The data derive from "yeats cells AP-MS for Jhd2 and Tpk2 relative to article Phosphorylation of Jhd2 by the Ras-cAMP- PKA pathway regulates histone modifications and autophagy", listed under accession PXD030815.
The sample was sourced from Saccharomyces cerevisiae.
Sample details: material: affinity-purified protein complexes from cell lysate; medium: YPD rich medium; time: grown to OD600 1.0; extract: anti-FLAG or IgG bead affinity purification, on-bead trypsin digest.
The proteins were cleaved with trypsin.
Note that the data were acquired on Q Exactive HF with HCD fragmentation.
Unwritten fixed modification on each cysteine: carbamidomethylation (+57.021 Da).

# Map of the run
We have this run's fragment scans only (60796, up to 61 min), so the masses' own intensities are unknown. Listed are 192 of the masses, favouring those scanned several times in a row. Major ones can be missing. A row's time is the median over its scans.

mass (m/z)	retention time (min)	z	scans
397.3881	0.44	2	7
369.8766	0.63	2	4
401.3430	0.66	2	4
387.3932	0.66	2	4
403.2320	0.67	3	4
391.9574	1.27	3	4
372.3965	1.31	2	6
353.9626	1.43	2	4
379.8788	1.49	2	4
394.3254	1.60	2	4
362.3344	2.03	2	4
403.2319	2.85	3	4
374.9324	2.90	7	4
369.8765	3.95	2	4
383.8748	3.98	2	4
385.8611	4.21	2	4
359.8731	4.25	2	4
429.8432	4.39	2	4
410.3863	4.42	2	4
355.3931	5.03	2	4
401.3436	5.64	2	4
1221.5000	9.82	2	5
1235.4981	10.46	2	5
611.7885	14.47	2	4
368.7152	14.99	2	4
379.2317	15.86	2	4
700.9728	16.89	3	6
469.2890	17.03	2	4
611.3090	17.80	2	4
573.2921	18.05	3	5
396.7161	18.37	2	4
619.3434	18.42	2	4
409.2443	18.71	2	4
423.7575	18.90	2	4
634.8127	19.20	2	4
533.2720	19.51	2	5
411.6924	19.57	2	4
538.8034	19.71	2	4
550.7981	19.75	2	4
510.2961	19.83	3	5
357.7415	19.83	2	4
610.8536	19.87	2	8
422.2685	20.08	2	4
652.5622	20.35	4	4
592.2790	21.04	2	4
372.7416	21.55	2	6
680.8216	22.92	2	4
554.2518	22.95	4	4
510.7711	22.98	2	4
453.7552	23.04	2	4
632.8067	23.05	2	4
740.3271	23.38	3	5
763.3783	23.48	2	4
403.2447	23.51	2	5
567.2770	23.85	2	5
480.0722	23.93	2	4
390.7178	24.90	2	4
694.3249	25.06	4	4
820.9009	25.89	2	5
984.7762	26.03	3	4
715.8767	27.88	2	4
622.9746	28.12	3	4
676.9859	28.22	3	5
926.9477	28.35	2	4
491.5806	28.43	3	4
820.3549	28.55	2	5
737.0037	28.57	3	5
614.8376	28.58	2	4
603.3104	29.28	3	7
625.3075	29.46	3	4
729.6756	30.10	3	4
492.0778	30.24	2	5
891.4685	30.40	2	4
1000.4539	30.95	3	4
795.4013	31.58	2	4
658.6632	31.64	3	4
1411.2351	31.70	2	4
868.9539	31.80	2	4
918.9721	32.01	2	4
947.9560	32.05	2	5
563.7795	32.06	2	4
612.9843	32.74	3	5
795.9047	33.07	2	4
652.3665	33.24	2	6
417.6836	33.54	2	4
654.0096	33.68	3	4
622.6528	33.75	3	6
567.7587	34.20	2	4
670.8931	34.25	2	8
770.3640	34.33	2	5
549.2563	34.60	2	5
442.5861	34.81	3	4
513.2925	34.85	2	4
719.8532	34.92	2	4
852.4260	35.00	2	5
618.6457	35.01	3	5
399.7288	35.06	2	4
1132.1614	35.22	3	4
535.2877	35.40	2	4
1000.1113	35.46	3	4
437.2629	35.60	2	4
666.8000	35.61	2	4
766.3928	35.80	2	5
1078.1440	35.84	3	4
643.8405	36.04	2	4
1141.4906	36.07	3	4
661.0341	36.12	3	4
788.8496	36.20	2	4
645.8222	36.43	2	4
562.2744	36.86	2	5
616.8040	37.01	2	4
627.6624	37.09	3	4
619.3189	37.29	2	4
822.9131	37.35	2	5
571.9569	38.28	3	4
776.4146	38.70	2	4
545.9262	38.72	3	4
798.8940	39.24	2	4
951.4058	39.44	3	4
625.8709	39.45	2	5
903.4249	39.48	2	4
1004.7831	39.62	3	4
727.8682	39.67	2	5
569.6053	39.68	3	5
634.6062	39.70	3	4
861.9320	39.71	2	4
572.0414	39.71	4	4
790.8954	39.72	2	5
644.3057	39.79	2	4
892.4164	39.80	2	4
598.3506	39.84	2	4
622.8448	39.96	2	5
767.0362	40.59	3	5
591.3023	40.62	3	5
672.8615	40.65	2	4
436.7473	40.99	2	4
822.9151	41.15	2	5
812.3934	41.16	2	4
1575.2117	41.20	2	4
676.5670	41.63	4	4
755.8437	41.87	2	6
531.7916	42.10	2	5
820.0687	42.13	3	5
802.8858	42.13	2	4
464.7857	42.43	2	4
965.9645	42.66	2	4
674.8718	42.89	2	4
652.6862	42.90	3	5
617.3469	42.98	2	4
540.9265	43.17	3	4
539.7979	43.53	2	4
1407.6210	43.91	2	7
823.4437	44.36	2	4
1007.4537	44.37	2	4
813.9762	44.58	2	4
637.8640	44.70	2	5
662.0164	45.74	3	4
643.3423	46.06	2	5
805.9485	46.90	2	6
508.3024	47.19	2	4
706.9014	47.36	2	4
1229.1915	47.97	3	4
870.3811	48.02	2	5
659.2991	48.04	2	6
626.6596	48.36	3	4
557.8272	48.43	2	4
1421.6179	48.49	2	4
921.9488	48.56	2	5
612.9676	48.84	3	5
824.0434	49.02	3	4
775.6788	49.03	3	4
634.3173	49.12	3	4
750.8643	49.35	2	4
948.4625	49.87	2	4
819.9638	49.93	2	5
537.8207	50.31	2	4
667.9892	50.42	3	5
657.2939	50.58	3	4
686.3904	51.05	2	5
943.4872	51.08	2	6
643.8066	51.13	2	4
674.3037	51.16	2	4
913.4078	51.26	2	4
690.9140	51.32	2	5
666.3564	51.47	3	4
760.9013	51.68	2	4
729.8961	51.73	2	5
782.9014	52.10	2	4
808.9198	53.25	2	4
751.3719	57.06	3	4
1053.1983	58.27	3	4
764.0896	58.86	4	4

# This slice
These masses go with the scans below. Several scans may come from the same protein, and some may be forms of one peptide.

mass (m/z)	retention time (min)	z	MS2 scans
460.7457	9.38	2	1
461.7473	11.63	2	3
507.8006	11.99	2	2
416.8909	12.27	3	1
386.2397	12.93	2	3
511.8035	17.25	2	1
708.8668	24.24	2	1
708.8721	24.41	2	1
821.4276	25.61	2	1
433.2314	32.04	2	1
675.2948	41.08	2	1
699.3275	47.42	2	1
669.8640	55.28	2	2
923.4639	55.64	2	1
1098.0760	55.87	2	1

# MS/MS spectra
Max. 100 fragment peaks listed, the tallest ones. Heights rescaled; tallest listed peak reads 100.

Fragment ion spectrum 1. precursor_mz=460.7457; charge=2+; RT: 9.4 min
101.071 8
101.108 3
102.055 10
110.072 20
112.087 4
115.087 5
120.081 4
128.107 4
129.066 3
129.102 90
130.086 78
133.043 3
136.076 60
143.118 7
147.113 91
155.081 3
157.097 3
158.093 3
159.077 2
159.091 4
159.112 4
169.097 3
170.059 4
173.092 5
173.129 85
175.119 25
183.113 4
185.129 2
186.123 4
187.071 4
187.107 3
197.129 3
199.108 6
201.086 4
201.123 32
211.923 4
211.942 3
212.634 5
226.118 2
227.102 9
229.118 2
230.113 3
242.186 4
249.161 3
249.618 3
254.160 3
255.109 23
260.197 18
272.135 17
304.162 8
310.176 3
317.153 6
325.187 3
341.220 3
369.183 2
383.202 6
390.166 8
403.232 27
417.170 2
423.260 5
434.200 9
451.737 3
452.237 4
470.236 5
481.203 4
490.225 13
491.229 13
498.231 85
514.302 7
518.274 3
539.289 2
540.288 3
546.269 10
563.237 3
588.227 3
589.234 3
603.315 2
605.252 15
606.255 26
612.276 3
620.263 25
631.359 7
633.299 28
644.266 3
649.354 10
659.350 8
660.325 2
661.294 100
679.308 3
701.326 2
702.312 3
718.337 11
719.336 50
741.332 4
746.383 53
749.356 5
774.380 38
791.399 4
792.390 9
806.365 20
Annotated peaks: 147.11 -> y(1), 260.20 -> y(2), 423.26 -> y(3), 649.35 -> y(5), 403.23 -> y(6)++, 272.14 -> b(2), 498.23 -> b(4), 249.62 -> b(4)++, 661.29 -> b(5), 774.38 -> b(6), 129.10 -> y(1)-H2O, 130.09 -> y(1)-NH3, 242.19 -> y(2)-H2O, 255.11 -> b(2)-NH3, 481.20 -> b(4)-NH3, 644.27 -> b(5)-NH3, 470.24 -> a(4), 633.30 -> a(5), 746.38 -> a(6), 451.74 -> parent-H2O++, 452.24 -> parent-NH3++, 199.11 -> int. PE-CO, 227.10 -> int. PE, 254.16 -> int. RP, 383.20 -> int. RPE, 390.17 -> int. PEY, 546.27 -> int. RPEY, 101.11 -> K immonium, 102.06 -> E immonium, 112.09 -> R-NH3 immonium, 136.08 -> Y immonium
Candidate peptides:
  DRPEYLK | near certain
From: Large ribosomal subunit protein uL16 (RPL10, P41805)

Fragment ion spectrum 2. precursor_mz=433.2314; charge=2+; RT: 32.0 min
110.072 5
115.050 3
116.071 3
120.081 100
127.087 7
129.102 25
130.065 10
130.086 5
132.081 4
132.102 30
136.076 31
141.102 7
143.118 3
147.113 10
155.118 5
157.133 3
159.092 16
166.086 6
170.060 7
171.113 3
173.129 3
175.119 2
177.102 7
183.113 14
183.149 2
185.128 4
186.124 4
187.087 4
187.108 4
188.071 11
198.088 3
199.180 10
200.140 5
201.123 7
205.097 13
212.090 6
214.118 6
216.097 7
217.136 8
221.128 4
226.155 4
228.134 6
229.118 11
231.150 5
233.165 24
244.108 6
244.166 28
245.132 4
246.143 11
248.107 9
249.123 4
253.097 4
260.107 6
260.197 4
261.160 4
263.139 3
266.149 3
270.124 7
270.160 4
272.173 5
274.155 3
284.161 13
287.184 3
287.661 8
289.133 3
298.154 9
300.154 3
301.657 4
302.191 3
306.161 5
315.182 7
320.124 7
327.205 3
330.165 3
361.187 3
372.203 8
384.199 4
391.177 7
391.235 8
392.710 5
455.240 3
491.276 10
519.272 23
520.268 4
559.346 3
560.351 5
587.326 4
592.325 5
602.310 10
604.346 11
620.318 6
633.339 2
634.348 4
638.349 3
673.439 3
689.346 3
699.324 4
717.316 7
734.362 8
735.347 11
Annotated peaks: 132.10 -> y(1), 246.14 -> y(2), 315.18 -> b(2), 372.20 -> b(3), 519.27 -> b(4), 620.32 -> b(5), 734.36 -> b(6), 228.13 -> y(2)-H2O, 229.12 -> y(2)-NH3, 330.17 -> y(3)-NH3, 298.15 -> b(2)-NH3, 602.31 -> b(5)-H2O, 301.66 -> b(5)-H2O++, 287.18 -> a(2), 491.28 -> a(4), 592.33 -> a(5), 391.18 -> int. WGF, 120.08 -> F immonium, 159.09 -> W immonium
Candidate peptides:
  KWGFTNL | very likely
From: Large ribosomal subunit protein uL16 (RPL10, P41805)

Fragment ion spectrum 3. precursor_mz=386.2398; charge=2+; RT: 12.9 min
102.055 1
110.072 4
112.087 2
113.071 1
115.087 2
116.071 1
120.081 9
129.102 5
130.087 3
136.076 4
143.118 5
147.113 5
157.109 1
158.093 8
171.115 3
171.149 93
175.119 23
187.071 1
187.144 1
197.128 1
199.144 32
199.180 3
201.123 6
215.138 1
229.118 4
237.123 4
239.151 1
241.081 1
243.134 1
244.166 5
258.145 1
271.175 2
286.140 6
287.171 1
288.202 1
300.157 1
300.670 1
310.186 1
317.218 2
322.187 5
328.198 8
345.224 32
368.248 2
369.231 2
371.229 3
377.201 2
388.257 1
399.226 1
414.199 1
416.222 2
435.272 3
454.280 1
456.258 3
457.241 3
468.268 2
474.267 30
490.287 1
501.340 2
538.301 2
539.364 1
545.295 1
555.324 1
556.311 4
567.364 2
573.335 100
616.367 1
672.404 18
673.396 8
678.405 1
Annotated peaks: 175.12 -> y(1), 288.20 -> y(2), 345.22 -> y(3), 474.27 -> y(4), 573.34 -> y(5), 287.17 -> y(5)++, 672.40 -> y(6), 199.14 -> b(2), 157.11 -> y(1)-H2O, 158.09 -> y(1)-NH3, 271.18 -> y(2)-NH3, 328.20 -> y(3)-NH3, 456.26 -> y(4)-H2O, 457.24 -> y(4)-NH3, 555.32 -> y(5)-H2O, 556.31 -> y(5)-NH3, 171.15 -> a(2), 187.07 -> int. EG, 201.12 -> int. VE-CO, 229.12 -> int. VE, 286.14 -> int. VEG, 300.16 -> int. EGL, 399.23 -> int. VEGL, 102.06 -> E immonium, 112.09 -> R-NH3 immonium
Candidate peptides:
  VVVEGLR | near certain
From: Large ribosomal subunit protein uL16 (RPL10, P41805)

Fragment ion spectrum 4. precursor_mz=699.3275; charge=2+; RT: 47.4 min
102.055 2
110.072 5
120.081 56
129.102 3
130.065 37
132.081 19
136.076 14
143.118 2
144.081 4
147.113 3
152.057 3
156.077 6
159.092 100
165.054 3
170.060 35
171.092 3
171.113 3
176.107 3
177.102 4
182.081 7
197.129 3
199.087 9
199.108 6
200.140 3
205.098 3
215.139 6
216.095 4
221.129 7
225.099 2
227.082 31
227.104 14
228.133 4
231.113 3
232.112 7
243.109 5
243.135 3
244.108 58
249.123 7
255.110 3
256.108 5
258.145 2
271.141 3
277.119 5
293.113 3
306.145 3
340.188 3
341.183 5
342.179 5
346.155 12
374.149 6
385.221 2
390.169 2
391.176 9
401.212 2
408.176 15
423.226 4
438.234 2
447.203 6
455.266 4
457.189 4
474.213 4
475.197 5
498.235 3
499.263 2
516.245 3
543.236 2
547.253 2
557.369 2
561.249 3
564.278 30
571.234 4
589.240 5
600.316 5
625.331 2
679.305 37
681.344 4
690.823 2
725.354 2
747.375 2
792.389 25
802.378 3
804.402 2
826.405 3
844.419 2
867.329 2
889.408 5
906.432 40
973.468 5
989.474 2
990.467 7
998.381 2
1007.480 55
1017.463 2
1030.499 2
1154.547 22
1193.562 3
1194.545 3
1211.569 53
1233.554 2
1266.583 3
Annotated peaks: 182.08 -> y(1), 408.18 -> y(3), 564.28 -> y(4), 679.31 -> y(5), 792.39 -> y(6), 906.43 -> y(7), 1007.48 -> y(8), 1154.55 -> y(9), 1211.57 -> y(10), 244.11 -> b(2), 391.18 -> b(3), 293.11 -> y(2)-H2O, 390.17 -> y(3)-H2O, 547.25 -> y(4)-NH3, 889.41 -> y(7)-NH3, 989.47 -> y(8)-H2O, 1193.56 -> y(10)-H2O, 1194.55 -> y(10)-NH3, 474.21 -> b(4)-H2O, 589.24 -> b(5)-NH3, 177.10 -> int. GF-CO, 199.11 -> int. PE-CO, 200.14 -> int. NL-CO, 205.10 -> int. GF, 221.13 -> int. FT-CO, 227.10 -> int. PE, 228.13 -> int. NL, 231.11 -> int. FT-H2O, 249.12 -> int. FT, 306.15 -> int. GFT, 385.22 -> int. LDR, 499.26 -> int. NLDR, 102.06 -> E immonium, 120.08 -> F immonium, 136.08 -> Y immonium, 159.09 -> W immonium
Candidate peptides:
  WGFTNLDRPEY | near certain
From: Large ribosomal subunit protein uL16 (RPL10, P41805)

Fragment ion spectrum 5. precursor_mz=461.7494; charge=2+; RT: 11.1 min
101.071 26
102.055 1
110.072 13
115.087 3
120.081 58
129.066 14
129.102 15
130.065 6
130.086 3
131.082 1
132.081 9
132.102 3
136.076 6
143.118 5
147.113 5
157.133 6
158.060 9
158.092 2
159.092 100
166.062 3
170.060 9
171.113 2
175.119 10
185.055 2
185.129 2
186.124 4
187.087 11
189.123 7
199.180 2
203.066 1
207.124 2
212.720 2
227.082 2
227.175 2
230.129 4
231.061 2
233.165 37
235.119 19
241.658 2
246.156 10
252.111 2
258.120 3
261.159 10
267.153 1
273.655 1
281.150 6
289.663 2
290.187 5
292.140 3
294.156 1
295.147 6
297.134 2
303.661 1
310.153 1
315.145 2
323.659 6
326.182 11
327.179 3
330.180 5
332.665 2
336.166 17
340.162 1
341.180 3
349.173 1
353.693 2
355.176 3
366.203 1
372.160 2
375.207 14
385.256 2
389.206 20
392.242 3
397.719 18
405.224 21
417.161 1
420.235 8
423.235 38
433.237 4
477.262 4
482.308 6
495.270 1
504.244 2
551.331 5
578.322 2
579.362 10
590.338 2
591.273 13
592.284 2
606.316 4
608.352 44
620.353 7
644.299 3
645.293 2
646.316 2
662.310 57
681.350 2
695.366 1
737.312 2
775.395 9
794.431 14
Annotated peaks: 132.10 -> y(1), 189.12 -> y(2), 326.18 -> y(3), 423.24 -> y(4), 551.33 -> y(5), 608.35 -> y(6), 794.43 -> y(7), 397.72 -> y(7)++, 433.24 -> y(8)++, 129.07 -> b(2), 315.15 -> b(3), 171.11 -> y(2)-H2O, 405.22 -> y(4)-H2O, 389.21 -> y(7)-NH3++, 297.13 -> b(3)-H2O, 101.07 -> a(2), 292.14 -> int. PHG, 420.24 -> int. GKPH, 110.07 -> H immonium, 159.09 -> W immonium
Candidate peptides:
  GAWGKPHGL | near certain
From: Large ribosomal subunit protein uL16 (RPL10, P41805)

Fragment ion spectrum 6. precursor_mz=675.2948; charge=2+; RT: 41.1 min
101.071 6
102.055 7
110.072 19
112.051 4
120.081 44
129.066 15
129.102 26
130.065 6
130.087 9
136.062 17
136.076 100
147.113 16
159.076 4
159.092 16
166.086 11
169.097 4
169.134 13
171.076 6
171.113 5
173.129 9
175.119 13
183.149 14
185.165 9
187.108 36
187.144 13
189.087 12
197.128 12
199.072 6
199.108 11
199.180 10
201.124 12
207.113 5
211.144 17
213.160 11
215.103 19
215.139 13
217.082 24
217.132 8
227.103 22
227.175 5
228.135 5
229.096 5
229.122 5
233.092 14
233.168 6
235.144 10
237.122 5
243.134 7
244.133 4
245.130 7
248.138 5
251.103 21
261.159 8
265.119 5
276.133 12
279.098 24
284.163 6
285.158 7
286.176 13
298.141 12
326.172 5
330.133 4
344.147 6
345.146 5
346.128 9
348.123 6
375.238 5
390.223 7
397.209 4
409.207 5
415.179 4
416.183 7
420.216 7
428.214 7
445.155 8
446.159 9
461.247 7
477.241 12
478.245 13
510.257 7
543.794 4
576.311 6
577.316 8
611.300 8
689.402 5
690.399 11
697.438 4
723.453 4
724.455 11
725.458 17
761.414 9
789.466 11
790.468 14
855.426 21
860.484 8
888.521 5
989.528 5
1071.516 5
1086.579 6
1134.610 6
Annotated peaks: 147.11 -> y(1), 409.21 -> y(3), 510.26 -> y(4), 611.30 -> y(5), 855.43 -> y(7), 428.21 -> y(7)++, 279.10 -> b(2), 129.10 -> y(1)-H2O, 130.09 -> y(1)-NH3, 244.13 -> y(2)-H2O, 251.10 -> a(2), 120.08 -> F immonium, 136.08 -> Y immonium
Candidate peptides:
  YDTDPFTTFDK | very likely
From: Protein SMY2 (SMY2, P32909)

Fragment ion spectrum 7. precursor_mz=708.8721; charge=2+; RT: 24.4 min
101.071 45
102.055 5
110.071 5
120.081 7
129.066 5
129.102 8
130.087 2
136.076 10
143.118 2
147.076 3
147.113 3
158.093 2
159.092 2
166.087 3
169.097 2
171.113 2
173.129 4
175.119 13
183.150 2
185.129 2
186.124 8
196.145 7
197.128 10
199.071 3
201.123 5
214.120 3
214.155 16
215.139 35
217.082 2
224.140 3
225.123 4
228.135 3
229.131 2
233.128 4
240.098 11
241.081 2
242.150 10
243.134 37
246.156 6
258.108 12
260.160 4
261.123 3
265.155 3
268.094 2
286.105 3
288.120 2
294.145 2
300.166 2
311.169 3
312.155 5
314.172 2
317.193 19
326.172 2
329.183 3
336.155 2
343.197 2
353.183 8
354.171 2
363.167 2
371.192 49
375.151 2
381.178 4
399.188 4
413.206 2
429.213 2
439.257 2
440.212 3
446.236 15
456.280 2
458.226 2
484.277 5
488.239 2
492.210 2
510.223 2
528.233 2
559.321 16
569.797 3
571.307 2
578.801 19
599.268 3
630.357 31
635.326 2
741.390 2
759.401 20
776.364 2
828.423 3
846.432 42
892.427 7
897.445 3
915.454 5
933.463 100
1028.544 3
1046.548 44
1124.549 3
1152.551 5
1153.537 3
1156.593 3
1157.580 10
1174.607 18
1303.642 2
Annotated peaks: 175.12 -> y(1), 246.16 -> y(2), 317.19 -> y(3), 446.24 -> y(4), 559.32 -> y(5), 630.36 -> y(6), 759.40 -> y(7), 846.43 -> y(8), 933.46 -> y(9), 1046.55 -> y(10), 1174.61 -> y(11), 1303.64 -> y(12), 243.13 -> b(2), 371.19 -> b(3), 484.28 -> b(4), 571.31 -> b(5), 158.09 -> y(1)-NH3, 229.13 -> y(2)-NH3, 300.17 -> y(3)-NH3, 429.21 -> y(4)-NH3, 741.39 -> y(7)-H2O, 828.42 -> y(8)-H2O, 915.45 -> y(9)-H2O, 458.23 -> y(9)-H2O++, 1028.54 -> y(10)-H2O, 1156.59 -> y(11)-H2O, 1157.58 -> y(11)-NH3, 578.80 -> y(11)-H2O++, 225.12 -> b(2)-H2O, 353.18 -> b(3)-H2O, 215.14 -> a(2), 343.20 -> a(3), 456.28 -> a(4), 173.13 -> int. LS-CO, 185.13 -> int. AL, 199.07 -> int. SE-H2O, 201.12 -> int. LS, 214.16 -> int. QL-CO, 217.08 -> int. SE, 240.10 -> int. EQ-H2O, 242.15 -> int. QL, 258.11 -> int. EQ, 288.12 -> int. SEA, 311.17 -> int. QLS-H2O, 314.17 -> int. EAL, 329.18 -> int. QLS, 375.15 -> int. SSEA, 101.07 -> Q immonium, 102.06 -> E immonium
Candidate peptides:
  LEQLSSEALEAAR | near certain
From: Large ribosomal subunit protein uL16 (RPL10, P41805)

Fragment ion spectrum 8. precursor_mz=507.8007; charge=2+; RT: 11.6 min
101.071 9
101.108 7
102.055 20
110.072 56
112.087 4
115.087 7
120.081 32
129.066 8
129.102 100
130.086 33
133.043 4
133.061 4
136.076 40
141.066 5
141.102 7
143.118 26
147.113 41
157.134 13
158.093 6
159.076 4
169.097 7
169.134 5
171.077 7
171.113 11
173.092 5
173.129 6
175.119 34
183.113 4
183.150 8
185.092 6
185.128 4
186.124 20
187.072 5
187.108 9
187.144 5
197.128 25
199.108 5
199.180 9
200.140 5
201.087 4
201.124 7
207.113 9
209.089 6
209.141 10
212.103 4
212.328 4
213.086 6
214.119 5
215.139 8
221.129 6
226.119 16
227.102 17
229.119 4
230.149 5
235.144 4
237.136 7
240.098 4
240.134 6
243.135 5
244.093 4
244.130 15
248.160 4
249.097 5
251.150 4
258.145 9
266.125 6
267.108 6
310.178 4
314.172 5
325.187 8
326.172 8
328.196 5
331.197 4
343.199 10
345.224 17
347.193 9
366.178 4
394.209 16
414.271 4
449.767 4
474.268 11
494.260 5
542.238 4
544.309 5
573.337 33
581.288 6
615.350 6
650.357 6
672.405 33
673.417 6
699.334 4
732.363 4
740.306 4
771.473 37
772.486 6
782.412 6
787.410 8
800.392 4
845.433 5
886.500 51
Against scan 3, the neutral mass is about 243.12 Da heavier. The peaks in common include scan 3's y(1), y(3), y(4), y(5) and y(6).
Annotated peaks: 175.12 -> y(1), 345.22 -> y(3), 474.27 -> y(4), 573.34 -> y(5), 672.41 -> y(6), 771.47 -> y(7), 886.50 -> y(8), 244.13 -> b(2), 343.20 -> b(3), 158.09 -> y(1)-NH3, 328.20 -> y(3)-NH3, 226.12 -> b(2)-H2O, 227.10 -> b(2)-NH3, 325.19 -> b(3)-H2O, 326.17 -> b(3)-NH3, 101.11 -> a(1), 314.17 -> int. DVV, 102.06 -> E immonium, 112.09 -> R-NH3 immonium
Candidate peptides:
  KDVVVEGLR | near certain
From: Large ribosomal subunit protein uL16 (RPL10, P41805)

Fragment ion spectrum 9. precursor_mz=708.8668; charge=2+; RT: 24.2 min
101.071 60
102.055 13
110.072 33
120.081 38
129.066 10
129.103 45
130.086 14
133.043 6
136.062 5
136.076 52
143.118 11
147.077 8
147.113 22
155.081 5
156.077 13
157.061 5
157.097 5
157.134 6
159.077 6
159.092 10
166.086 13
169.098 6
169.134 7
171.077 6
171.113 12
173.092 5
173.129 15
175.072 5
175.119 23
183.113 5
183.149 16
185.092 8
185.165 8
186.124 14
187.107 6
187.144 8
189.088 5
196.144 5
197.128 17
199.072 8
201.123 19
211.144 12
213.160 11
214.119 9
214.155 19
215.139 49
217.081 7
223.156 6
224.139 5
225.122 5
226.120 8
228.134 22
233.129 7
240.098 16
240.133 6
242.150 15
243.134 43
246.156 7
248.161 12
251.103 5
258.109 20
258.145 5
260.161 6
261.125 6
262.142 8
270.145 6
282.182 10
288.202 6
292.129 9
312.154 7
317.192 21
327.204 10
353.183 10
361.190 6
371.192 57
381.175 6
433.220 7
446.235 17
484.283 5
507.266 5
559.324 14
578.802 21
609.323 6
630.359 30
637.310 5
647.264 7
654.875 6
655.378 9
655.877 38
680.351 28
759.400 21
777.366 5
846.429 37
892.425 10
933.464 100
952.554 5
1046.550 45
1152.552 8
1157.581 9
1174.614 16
The same precursor as scan 7 and at about the same time. The peaks in common include that scan's y(4), y(5), y(6), y(7), y(8), y(9), y(10) and y(11).
Annotated peaks: 175.12 -> y(1), 246.16 -> y(2), 317.19 -> y(3), 446.24 -> y(4), 559.32 -> y(5), 630.36 -> y(6), 759.40 -> y(7), 846.43 -> y(8), 933.46 -> y(9), 1046.55 -> y(10), 1174.61 -> y(11), 243.13 -> b(2), 371.19 -> b(3), 484.28 -> b(4), 1157.58 -> y(11)-NH3, 578.80 -> y(11)-H2O++, 225.12 -> b(2)-H2O, 353.18 -> b(3)-H2O, 215.14 -> a(2), 101.07 -> Q immonium, 102.06 -> E immonium
Candidate peptides:
  LEQLSSEALEAAR | near certain
From: Large ribosomal subunit protein uL16 (RPL10, P41805)

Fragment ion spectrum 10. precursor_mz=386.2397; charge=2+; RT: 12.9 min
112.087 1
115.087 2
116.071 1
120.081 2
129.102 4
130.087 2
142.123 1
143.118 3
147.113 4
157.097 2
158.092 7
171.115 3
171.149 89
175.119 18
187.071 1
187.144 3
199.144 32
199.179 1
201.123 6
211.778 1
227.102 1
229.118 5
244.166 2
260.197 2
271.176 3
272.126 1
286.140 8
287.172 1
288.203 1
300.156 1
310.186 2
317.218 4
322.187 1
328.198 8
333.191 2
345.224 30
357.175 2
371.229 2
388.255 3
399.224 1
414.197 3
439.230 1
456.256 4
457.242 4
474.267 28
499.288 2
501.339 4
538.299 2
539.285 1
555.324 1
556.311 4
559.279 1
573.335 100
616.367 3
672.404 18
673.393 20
The same precursor as scan 3 and at about the same time. The peaks in common include that scan's b(2), y(1), y(2), y(3), y(4), y(5), y(5)++ and y(6).
Annotated peaks: 175.12 -> y(1), 288.20 -> y(2), 345.22 -> y(3), 474.27 -> y(4), 573.34 -> y(5), 287.17 -> y(5)++, 672.40 -> y(6), 199.14 -> b(2), 158.09 -> y(1)-NH3, 271.18 -> y(2)-NH3, 328.20 -> y(3)-NH3, 456.26 -> y(4)-H2O, 457.24 -> y(4)-NH3, 555.32 -> y(5)-H2O, 556.31 -> y(5)-NH3, 171.15 -> a(2), 187.07 -> int. EG, 201.12 -> int. VE-CO, 229.12 -> int. VE, 286.14 -> int. VEG, 300.16 -> int. EGL, 399.22 -> int. VEGL, 112.09 -> R-NH3 immonium
Candidate peptides:
  VVVEGLR | near certain
From: Large ribosomal subunit protein uL16 (RPL10, P41805)

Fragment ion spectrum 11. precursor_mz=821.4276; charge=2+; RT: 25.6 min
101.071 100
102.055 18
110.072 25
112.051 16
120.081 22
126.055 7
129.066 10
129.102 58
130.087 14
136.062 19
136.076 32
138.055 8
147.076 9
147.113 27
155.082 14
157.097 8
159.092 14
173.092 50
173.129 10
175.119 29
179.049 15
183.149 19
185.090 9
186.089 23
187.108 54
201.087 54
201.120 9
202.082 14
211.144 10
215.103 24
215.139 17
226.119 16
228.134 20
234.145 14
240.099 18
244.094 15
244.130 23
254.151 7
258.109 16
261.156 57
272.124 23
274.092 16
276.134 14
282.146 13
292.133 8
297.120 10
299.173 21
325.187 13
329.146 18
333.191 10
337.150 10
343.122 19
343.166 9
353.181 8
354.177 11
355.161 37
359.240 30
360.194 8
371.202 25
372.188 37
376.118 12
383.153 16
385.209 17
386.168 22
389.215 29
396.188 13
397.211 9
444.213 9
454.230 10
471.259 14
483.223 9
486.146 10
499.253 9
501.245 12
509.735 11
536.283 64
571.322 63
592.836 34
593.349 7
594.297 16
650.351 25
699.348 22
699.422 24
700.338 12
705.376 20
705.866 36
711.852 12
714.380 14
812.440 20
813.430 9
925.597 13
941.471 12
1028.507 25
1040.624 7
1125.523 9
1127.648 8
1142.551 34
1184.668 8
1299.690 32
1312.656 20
Annotated peaks: 175.12 -> y(1), 359.24 -> y(3), 571.32 -> y(5), 699.42 -> y(6), 925.60 -> y(8), 1040.62 -> y(9), 1127.65 -> y(10), 1184.67 -> y(11), 592.84 -> y(11)++, 1299.69 -> y(12), 650.35 -> y(12)++, 714.38 -> y(13)++, 215.10 -> b(2), 343.17 -> b(3), 705.38 -> y(13)-H2O++, 705.87 -> y(13)-NH3++, 187.11 -> a(2), 397.21 -> int. PDAI, 101.07 -> Q immonium
Candidate peptides:
  DVQN[+0.9840]GSDLIKPDAIR | near certain
From: Coatomer subunit gamma (SEC21, P32074)

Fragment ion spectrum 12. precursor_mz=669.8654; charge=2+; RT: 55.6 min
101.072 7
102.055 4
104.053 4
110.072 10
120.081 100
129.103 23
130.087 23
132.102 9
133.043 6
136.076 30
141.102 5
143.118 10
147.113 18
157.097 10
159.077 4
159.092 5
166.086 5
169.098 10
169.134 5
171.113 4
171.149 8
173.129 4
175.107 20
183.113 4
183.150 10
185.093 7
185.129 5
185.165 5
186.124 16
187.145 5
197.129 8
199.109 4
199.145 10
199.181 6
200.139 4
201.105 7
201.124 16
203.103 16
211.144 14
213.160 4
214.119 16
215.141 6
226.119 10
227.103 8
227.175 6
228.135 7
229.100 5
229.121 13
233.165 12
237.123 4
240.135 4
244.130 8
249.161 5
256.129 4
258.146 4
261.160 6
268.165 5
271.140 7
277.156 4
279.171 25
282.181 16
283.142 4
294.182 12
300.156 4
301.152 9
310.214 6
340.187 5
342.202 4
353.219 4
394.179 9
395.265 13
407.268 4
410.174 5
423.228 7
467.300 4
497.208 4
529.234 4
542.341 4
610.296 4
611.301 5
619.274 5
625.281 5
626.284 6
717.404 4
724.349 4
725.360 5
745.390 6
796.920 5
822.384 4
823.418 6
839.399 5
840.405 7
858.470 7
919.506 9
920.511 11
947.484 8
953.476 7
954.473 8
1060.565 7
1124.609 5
Annotated peaks: 132.10 -> y(1), 279.17 -> y(2), 203.10 -> b(2), 947.48 -> b(9), 1060.57 -> b(10), 261.16 -> y(2)-H2O, 185.09 -> b(2)-H2O, 175.11 -> a(2), 282.18 -> int. PAL, 301.15 -> int. DGK, 395.27 -> int. PALL, 120.08 -> F immonium, 136.08 -> Y immonium
Candidate peptides:
  TTYDGKPALLFI | long shot
From: Ribosome biogenesis protein RLP7 (RLP7, P40693), if the peptide is right

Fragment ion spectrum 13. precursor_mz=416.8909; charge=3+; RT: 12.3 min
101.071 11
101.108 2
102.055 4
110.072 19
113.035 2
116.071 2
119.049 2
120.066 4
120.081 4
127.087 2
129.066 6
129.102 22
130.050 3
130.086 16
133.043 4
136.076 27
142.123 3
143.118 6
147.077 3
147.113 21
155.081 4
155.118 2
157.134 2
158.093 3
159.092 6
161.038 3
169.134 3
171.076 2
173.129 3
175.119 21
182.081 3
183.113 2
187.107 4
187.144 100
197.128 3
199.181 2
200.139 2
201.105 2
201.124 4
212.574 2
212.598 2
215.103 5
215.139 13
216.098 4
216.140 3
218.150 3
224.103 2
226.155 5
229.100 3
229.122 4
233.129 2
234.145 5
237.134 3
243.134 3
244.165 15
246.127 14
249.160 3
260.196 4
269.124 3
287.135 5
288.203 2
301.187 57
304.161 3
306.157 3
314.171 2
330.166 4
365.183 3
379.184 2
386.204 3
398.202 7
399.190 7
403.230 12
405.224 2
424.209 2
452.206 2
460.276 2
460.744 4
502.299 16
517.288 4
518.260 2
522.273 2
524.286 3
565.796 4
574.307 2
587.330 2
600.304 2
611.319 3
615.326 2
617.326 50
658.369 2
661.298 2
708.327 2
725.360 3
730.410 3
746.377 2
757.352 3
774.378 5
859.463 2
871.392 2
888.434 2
Against scan 1, this peptide measures about 328.17 Da heavier. The peaks in common include scan 1's y(1), y(2) and y(6)++. Shifted by that mass: that scan's b(2) to 600.30 (b(5) here).
Annotated peaks: 147.11 -> y(1), 260.20 -> y(2), 403.23 -> y(6)++, 460.74 -> y(7)++, 517.29 -> y(8)++, 574.31 -> y(9)++, 216.10 -> b(2), 600.30 -> b(5), 129.10 -> y(1)-H2O, 130.09 -> y(1)-NH3, 565.80 -> y(9)-NH3++, 301.19 -> a(3), 101.11 -> K immonium, 102.06 -> E immonium, 136.08 -> Y immonium
Candidate peptides:
  TNLDRPEYLK | very likely
From: Large ribosomal subunit protein uL16 (RPL10, P41805)

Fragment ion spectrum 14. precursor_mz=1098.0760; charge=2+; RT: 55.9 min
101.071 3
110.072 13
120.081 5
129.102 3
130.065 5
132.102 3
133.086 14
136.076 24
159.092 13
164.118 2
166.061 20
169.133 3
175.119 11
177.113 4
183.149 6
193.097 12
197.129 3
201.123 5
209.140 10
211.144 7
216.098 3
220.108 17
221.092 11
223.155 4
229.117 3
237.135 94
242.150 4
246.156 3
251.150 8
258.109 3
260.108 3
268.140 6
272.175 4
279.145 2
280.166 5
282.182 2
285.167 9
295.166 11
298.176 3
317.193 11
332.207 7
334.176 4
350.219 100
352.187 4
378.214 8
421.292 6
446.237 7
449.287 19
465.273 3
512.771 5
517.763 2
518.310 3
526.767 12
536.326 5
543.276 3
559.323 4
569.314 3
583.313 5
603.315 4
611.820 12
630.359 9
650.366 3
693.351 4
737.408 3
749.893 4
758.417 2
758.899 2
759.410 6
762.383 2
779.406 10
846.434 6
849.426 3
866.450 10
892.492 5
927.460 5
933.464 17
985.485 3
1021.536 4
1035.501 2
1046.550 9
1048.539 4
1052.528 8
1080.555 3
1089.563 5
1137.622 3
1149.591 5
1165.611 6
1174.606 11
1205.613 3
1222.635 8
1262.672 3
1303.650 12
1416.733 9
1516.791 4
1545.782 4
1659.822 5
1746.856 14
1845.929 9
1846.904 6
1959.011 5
Against scan 7, this peptide measures about 778.41 Da heavier. Shared peaks include that scan's y(5), y(6), y(7), y(8), y(9), y(10), y(11) and y(12). Shifted by that mass: scan 7's b(2) to 1021.54 (b(9) here), b(3) to 1149.59 (b(10) here), b(4) to 1262.67 (b(11) here).
Annotated peaks: 175.12 -> y(1), 246.16 -> y(2), 317.19 -> y(3), 446.24 -> y(4), 559.32 -> y(5), 630.36 -> y(6), 759.41 -> y(7), 846.43 -> y(8), 933.46 -> y(9), 1046.55 -> y(10), 1174.61 -> y(11), 1303.65 -> y(12), 1416.73 -> y(13), 1545.78 -> y(14), 1659.82 -> y(15), 1746.86 -> y(16), 1845.93 -> y(17), 1959.01 -> y(18), 1048.54 -> y(19)++, 237.14 -> b(2), 350.22 -> b(3), 449.29 -> b(4), 536.33 -> b(5), 650.37 -> b(6), 779.41 -> b(7), 892.49 -> b(8), 1021.54 -> b(9), 1149.59 -> b(10), 1262.67 -> b(11), 332.21 -> b(3)-H2O, 518.31 -> b(5)-H2O, 762.38 -> b(7)-NH3, 866.45 -> b(16)-H2O++, 209.14 -> a(2), 421.29 -> a(4), 1089.56 -> parent-NH3++, 201.12 -> int. LS, 223.16 -> int. HL-CO, 242.15 -> int. QL, 251.15 -> int. HL, 258.11 -> int. EQ, 101.07 -> Q immonium, 110.07 -> H immonium
Candidate peptides:
  VHLVSNELEQLSSEALEAAR | very likely
From: Large ribosomal subunit protein uL16 (RPL10, P41805)

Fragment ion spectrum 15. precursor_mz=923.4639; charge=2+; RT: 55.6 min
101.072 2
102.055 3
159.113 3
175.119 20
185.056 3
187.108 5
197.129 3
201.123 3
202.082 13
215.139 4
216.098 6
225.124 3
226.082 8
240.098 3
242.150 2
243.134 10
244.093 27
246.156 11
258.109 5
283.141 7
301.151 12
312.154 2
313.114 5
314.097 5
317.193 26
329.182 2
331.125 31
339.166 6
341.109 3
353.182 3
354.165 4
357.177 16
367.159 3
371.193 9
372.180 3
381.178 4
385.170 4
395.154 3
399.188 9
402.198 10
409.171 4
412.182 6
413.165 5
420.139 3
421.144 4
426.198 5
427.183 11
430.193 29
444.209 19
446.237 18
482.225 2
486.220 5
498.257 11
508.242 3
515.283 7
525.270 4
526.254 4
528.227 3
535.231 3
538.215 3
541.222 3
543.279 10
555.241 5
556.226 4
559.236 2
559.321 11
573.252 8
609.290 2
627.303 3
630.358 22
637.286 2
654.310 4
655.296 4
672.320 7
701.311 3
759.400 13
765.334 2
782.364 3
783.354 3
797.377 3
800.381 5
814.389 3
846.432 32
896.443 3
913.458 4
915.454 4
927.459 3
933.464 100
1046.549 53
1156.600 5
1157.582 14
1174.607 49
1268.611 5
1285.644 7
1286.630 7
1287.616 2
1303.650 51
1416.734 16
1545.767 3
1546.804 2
Compared with scan 14, this peptide measures about 349.22 Da lighter. Shared peaks include that scan's y(7), y(8), y(9), y(10), y(11), y(12), y(13) and y(14). Moved by the same mass: that scan's b(5) to 187.11 (b(2) here), b(7) to 430.19 (b(4) here), b(8) to 543.28 (b(5) here), b(9) to 672.32 (b(6) here), b(10) to 800.38 (b(7) here).
Annotated peaks: 175.12 -> y(1), 246.16 -> y(2), 317.19 -> y(3), 446.24 -> y(4), 559.32 -> y(5), 630.36 -> y(6), 759.40 -> y(7), 846.43 -> y(8), 933.46 -> y(9), 1046.55 -> y(10), 1174.61 -> y(11), 1303.65 -> y(12), 1416.73 -> y(13), 1545.77 -> y(14), 187.11 -> b(2), 301.15 -> b(3), 430.19 -> b(4), 543.28 -> b(5), 672.32 -> b(6), 800.38 -> b(7), 913.46 -> b(8), 1287.62 -> b(12), 915.45 -> y(9)-H2O, 1156.60 -> y(11)-H2O, 1157.58 -> y(11)-NH3, 1285.64 -> y(12)-H2O, 1286.63 -> y(12)-NH3, 283.14 -> b(3)-H2O, 412.18 -> b(4)-H2O, 413.17 -> b(4)-NH3, 525.27 -> b(5)-H2O, 526.25 -> b(5)-NH3, 654.31 -> b(6)-H2O, 655.30 -> b(6)-NH3, 782.36 -> b(7)-H2O, 783.35 -> b(7)-NH3, 896.44 -> b(8)-NH3, 159.11 -> a(2), 402.20 -> a(4), 515.28 -> a(5), 201.12 -> int. LS, 202.08 -> int. SN, 215.14 -> int. EL-CO, 216.10 -> int. NE-CO, 225.12 -> int. EL-H2O, 226.08 -> int. NE-H2O, 240.10 -> int. EQ-H2O, 242.15 -> int. QL, 243.13 -> int. EL, 244.09 -> int. NE, 258.11 -> int. EQ, 313.11 -> int. SNE-H2O, 329.18 -> int. QLS, 331.13 -> int. SNE, 339.17 -> int. NEL-H2O, 353.18 -> int. LEQ-H2O, 354.17 -> int. ELE-H2O, 357.18 -> int. NEL, 371.19 -> int. LEQ, 372.18 -> int. ELE, 444.21 -> int. SNEL, 486.22 -> int. NELE, 101.07 -> Q immonium, 102.06 -> E immonium
Candidate peptides:
  VSNELEQLSSEALEAAR | near certain
From: Large ribosomal subunit protein uL16 (RPL10, P41805)

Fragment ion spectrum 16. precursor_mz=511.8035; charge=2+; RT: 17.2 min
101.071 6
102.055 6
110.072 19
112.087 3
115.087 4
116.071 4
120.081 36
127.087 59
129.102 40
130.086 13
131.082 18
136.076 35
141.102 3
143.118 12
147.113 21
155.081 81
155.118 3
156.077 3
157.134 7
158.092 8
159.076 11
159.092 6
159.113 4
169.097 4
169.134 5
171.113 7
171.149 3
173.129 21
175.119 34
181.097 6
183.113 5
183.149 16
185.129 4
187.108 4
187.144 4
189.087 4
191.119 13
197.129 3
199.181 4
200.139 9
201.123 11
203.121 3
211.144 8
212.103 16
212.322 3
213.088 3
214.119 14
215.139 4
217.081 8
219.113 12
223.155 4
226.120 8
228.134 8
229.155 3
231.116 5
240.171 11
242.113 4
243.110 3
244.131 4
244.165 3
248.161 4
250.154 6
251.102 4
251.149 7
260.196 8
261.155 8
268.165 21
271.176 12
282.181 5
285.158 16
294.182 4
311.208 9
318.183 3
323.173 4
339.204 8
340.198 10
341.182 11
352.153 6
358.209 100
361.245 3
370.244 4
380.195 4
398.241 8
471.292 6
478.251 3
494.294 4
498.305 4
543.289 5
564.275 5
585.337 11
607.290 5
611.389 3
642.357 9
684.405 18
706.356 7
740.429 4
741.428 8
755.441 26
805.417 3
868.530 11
Annotated peaks: 147.11 -> y(1), 261.16 -> y(2), 358.21 -> y(3), 471.29 -> y(4), 585.34 -> y(5), 684.41 -> y(6), 755.44 -> y(7), 868.53 -> y(8), 155.08 -> b(2), 268.17 -> b(3), 339.20 -> b(4), 129.10 -> y(1)-H2O, 130.09 -> y(1)-NH3, 244.13 -> y(2)-NH3, 340.20 -> y(3)-H2O, 341.18 -> y(3)-NH3, 250.15 -> b(3)-H2O, 127.09 -> a(2), 240.17 -> a(3), 311.21 -> a(4), 282.18 -> int. PLA, 285.16 -> int. AVN, 398.24 -> int. LAVN
Candidate peptides:
  GPLAVNIPNK | near certain
From: Ribosome biogenesis protein RLP7 (RLP7, P40693)

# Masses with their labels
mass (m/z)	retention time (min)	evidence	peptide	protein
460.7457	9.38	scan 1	DRPEYLK	RPL10
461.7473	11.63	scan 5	GAWGKPHGL	RPL10
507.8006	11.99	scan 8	KDVVVEGLR	RPL10
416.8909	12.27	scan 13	TNLDRPEYLK	RPL10
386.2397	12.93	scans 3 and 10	VVVEGLR	RPL10
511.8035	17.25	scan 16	GPLAVNIPNK	RLP7
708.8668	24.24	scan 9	LEQLSSEALEAAR	RPL10
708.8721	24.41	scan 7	LEQLSSEALEAAR	RPL10
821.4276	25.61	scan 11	DVQN[+0.9840]GSDLIKPDAIR	SEC21
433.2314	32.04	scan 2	KWGFTNL	RPL10
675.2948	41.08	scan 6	YDTDPFTTFDK	SMY2
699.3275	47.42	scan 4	WGFTNLDRPEY	RPL10
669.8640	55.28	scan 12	TTYDGKPALLFI (only a guess)	RLP7, if the peptide is right
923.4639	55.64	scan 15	VSNELEQLSSEALEAAR	RPL10
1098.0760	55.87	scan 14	VHLVSNELEQLSSEALEAAR	RPL10

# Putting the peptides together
- Scans 1, 2, 3, 4, 5, 7, 8, 9, 10, 13, 14 and 15: 10 peptides of Large ribosomal subunit protein uL16 (RPL10, P41805). These scans cover residues 50-69, 117-125, 145-153 and 170-183 of its 221 residues.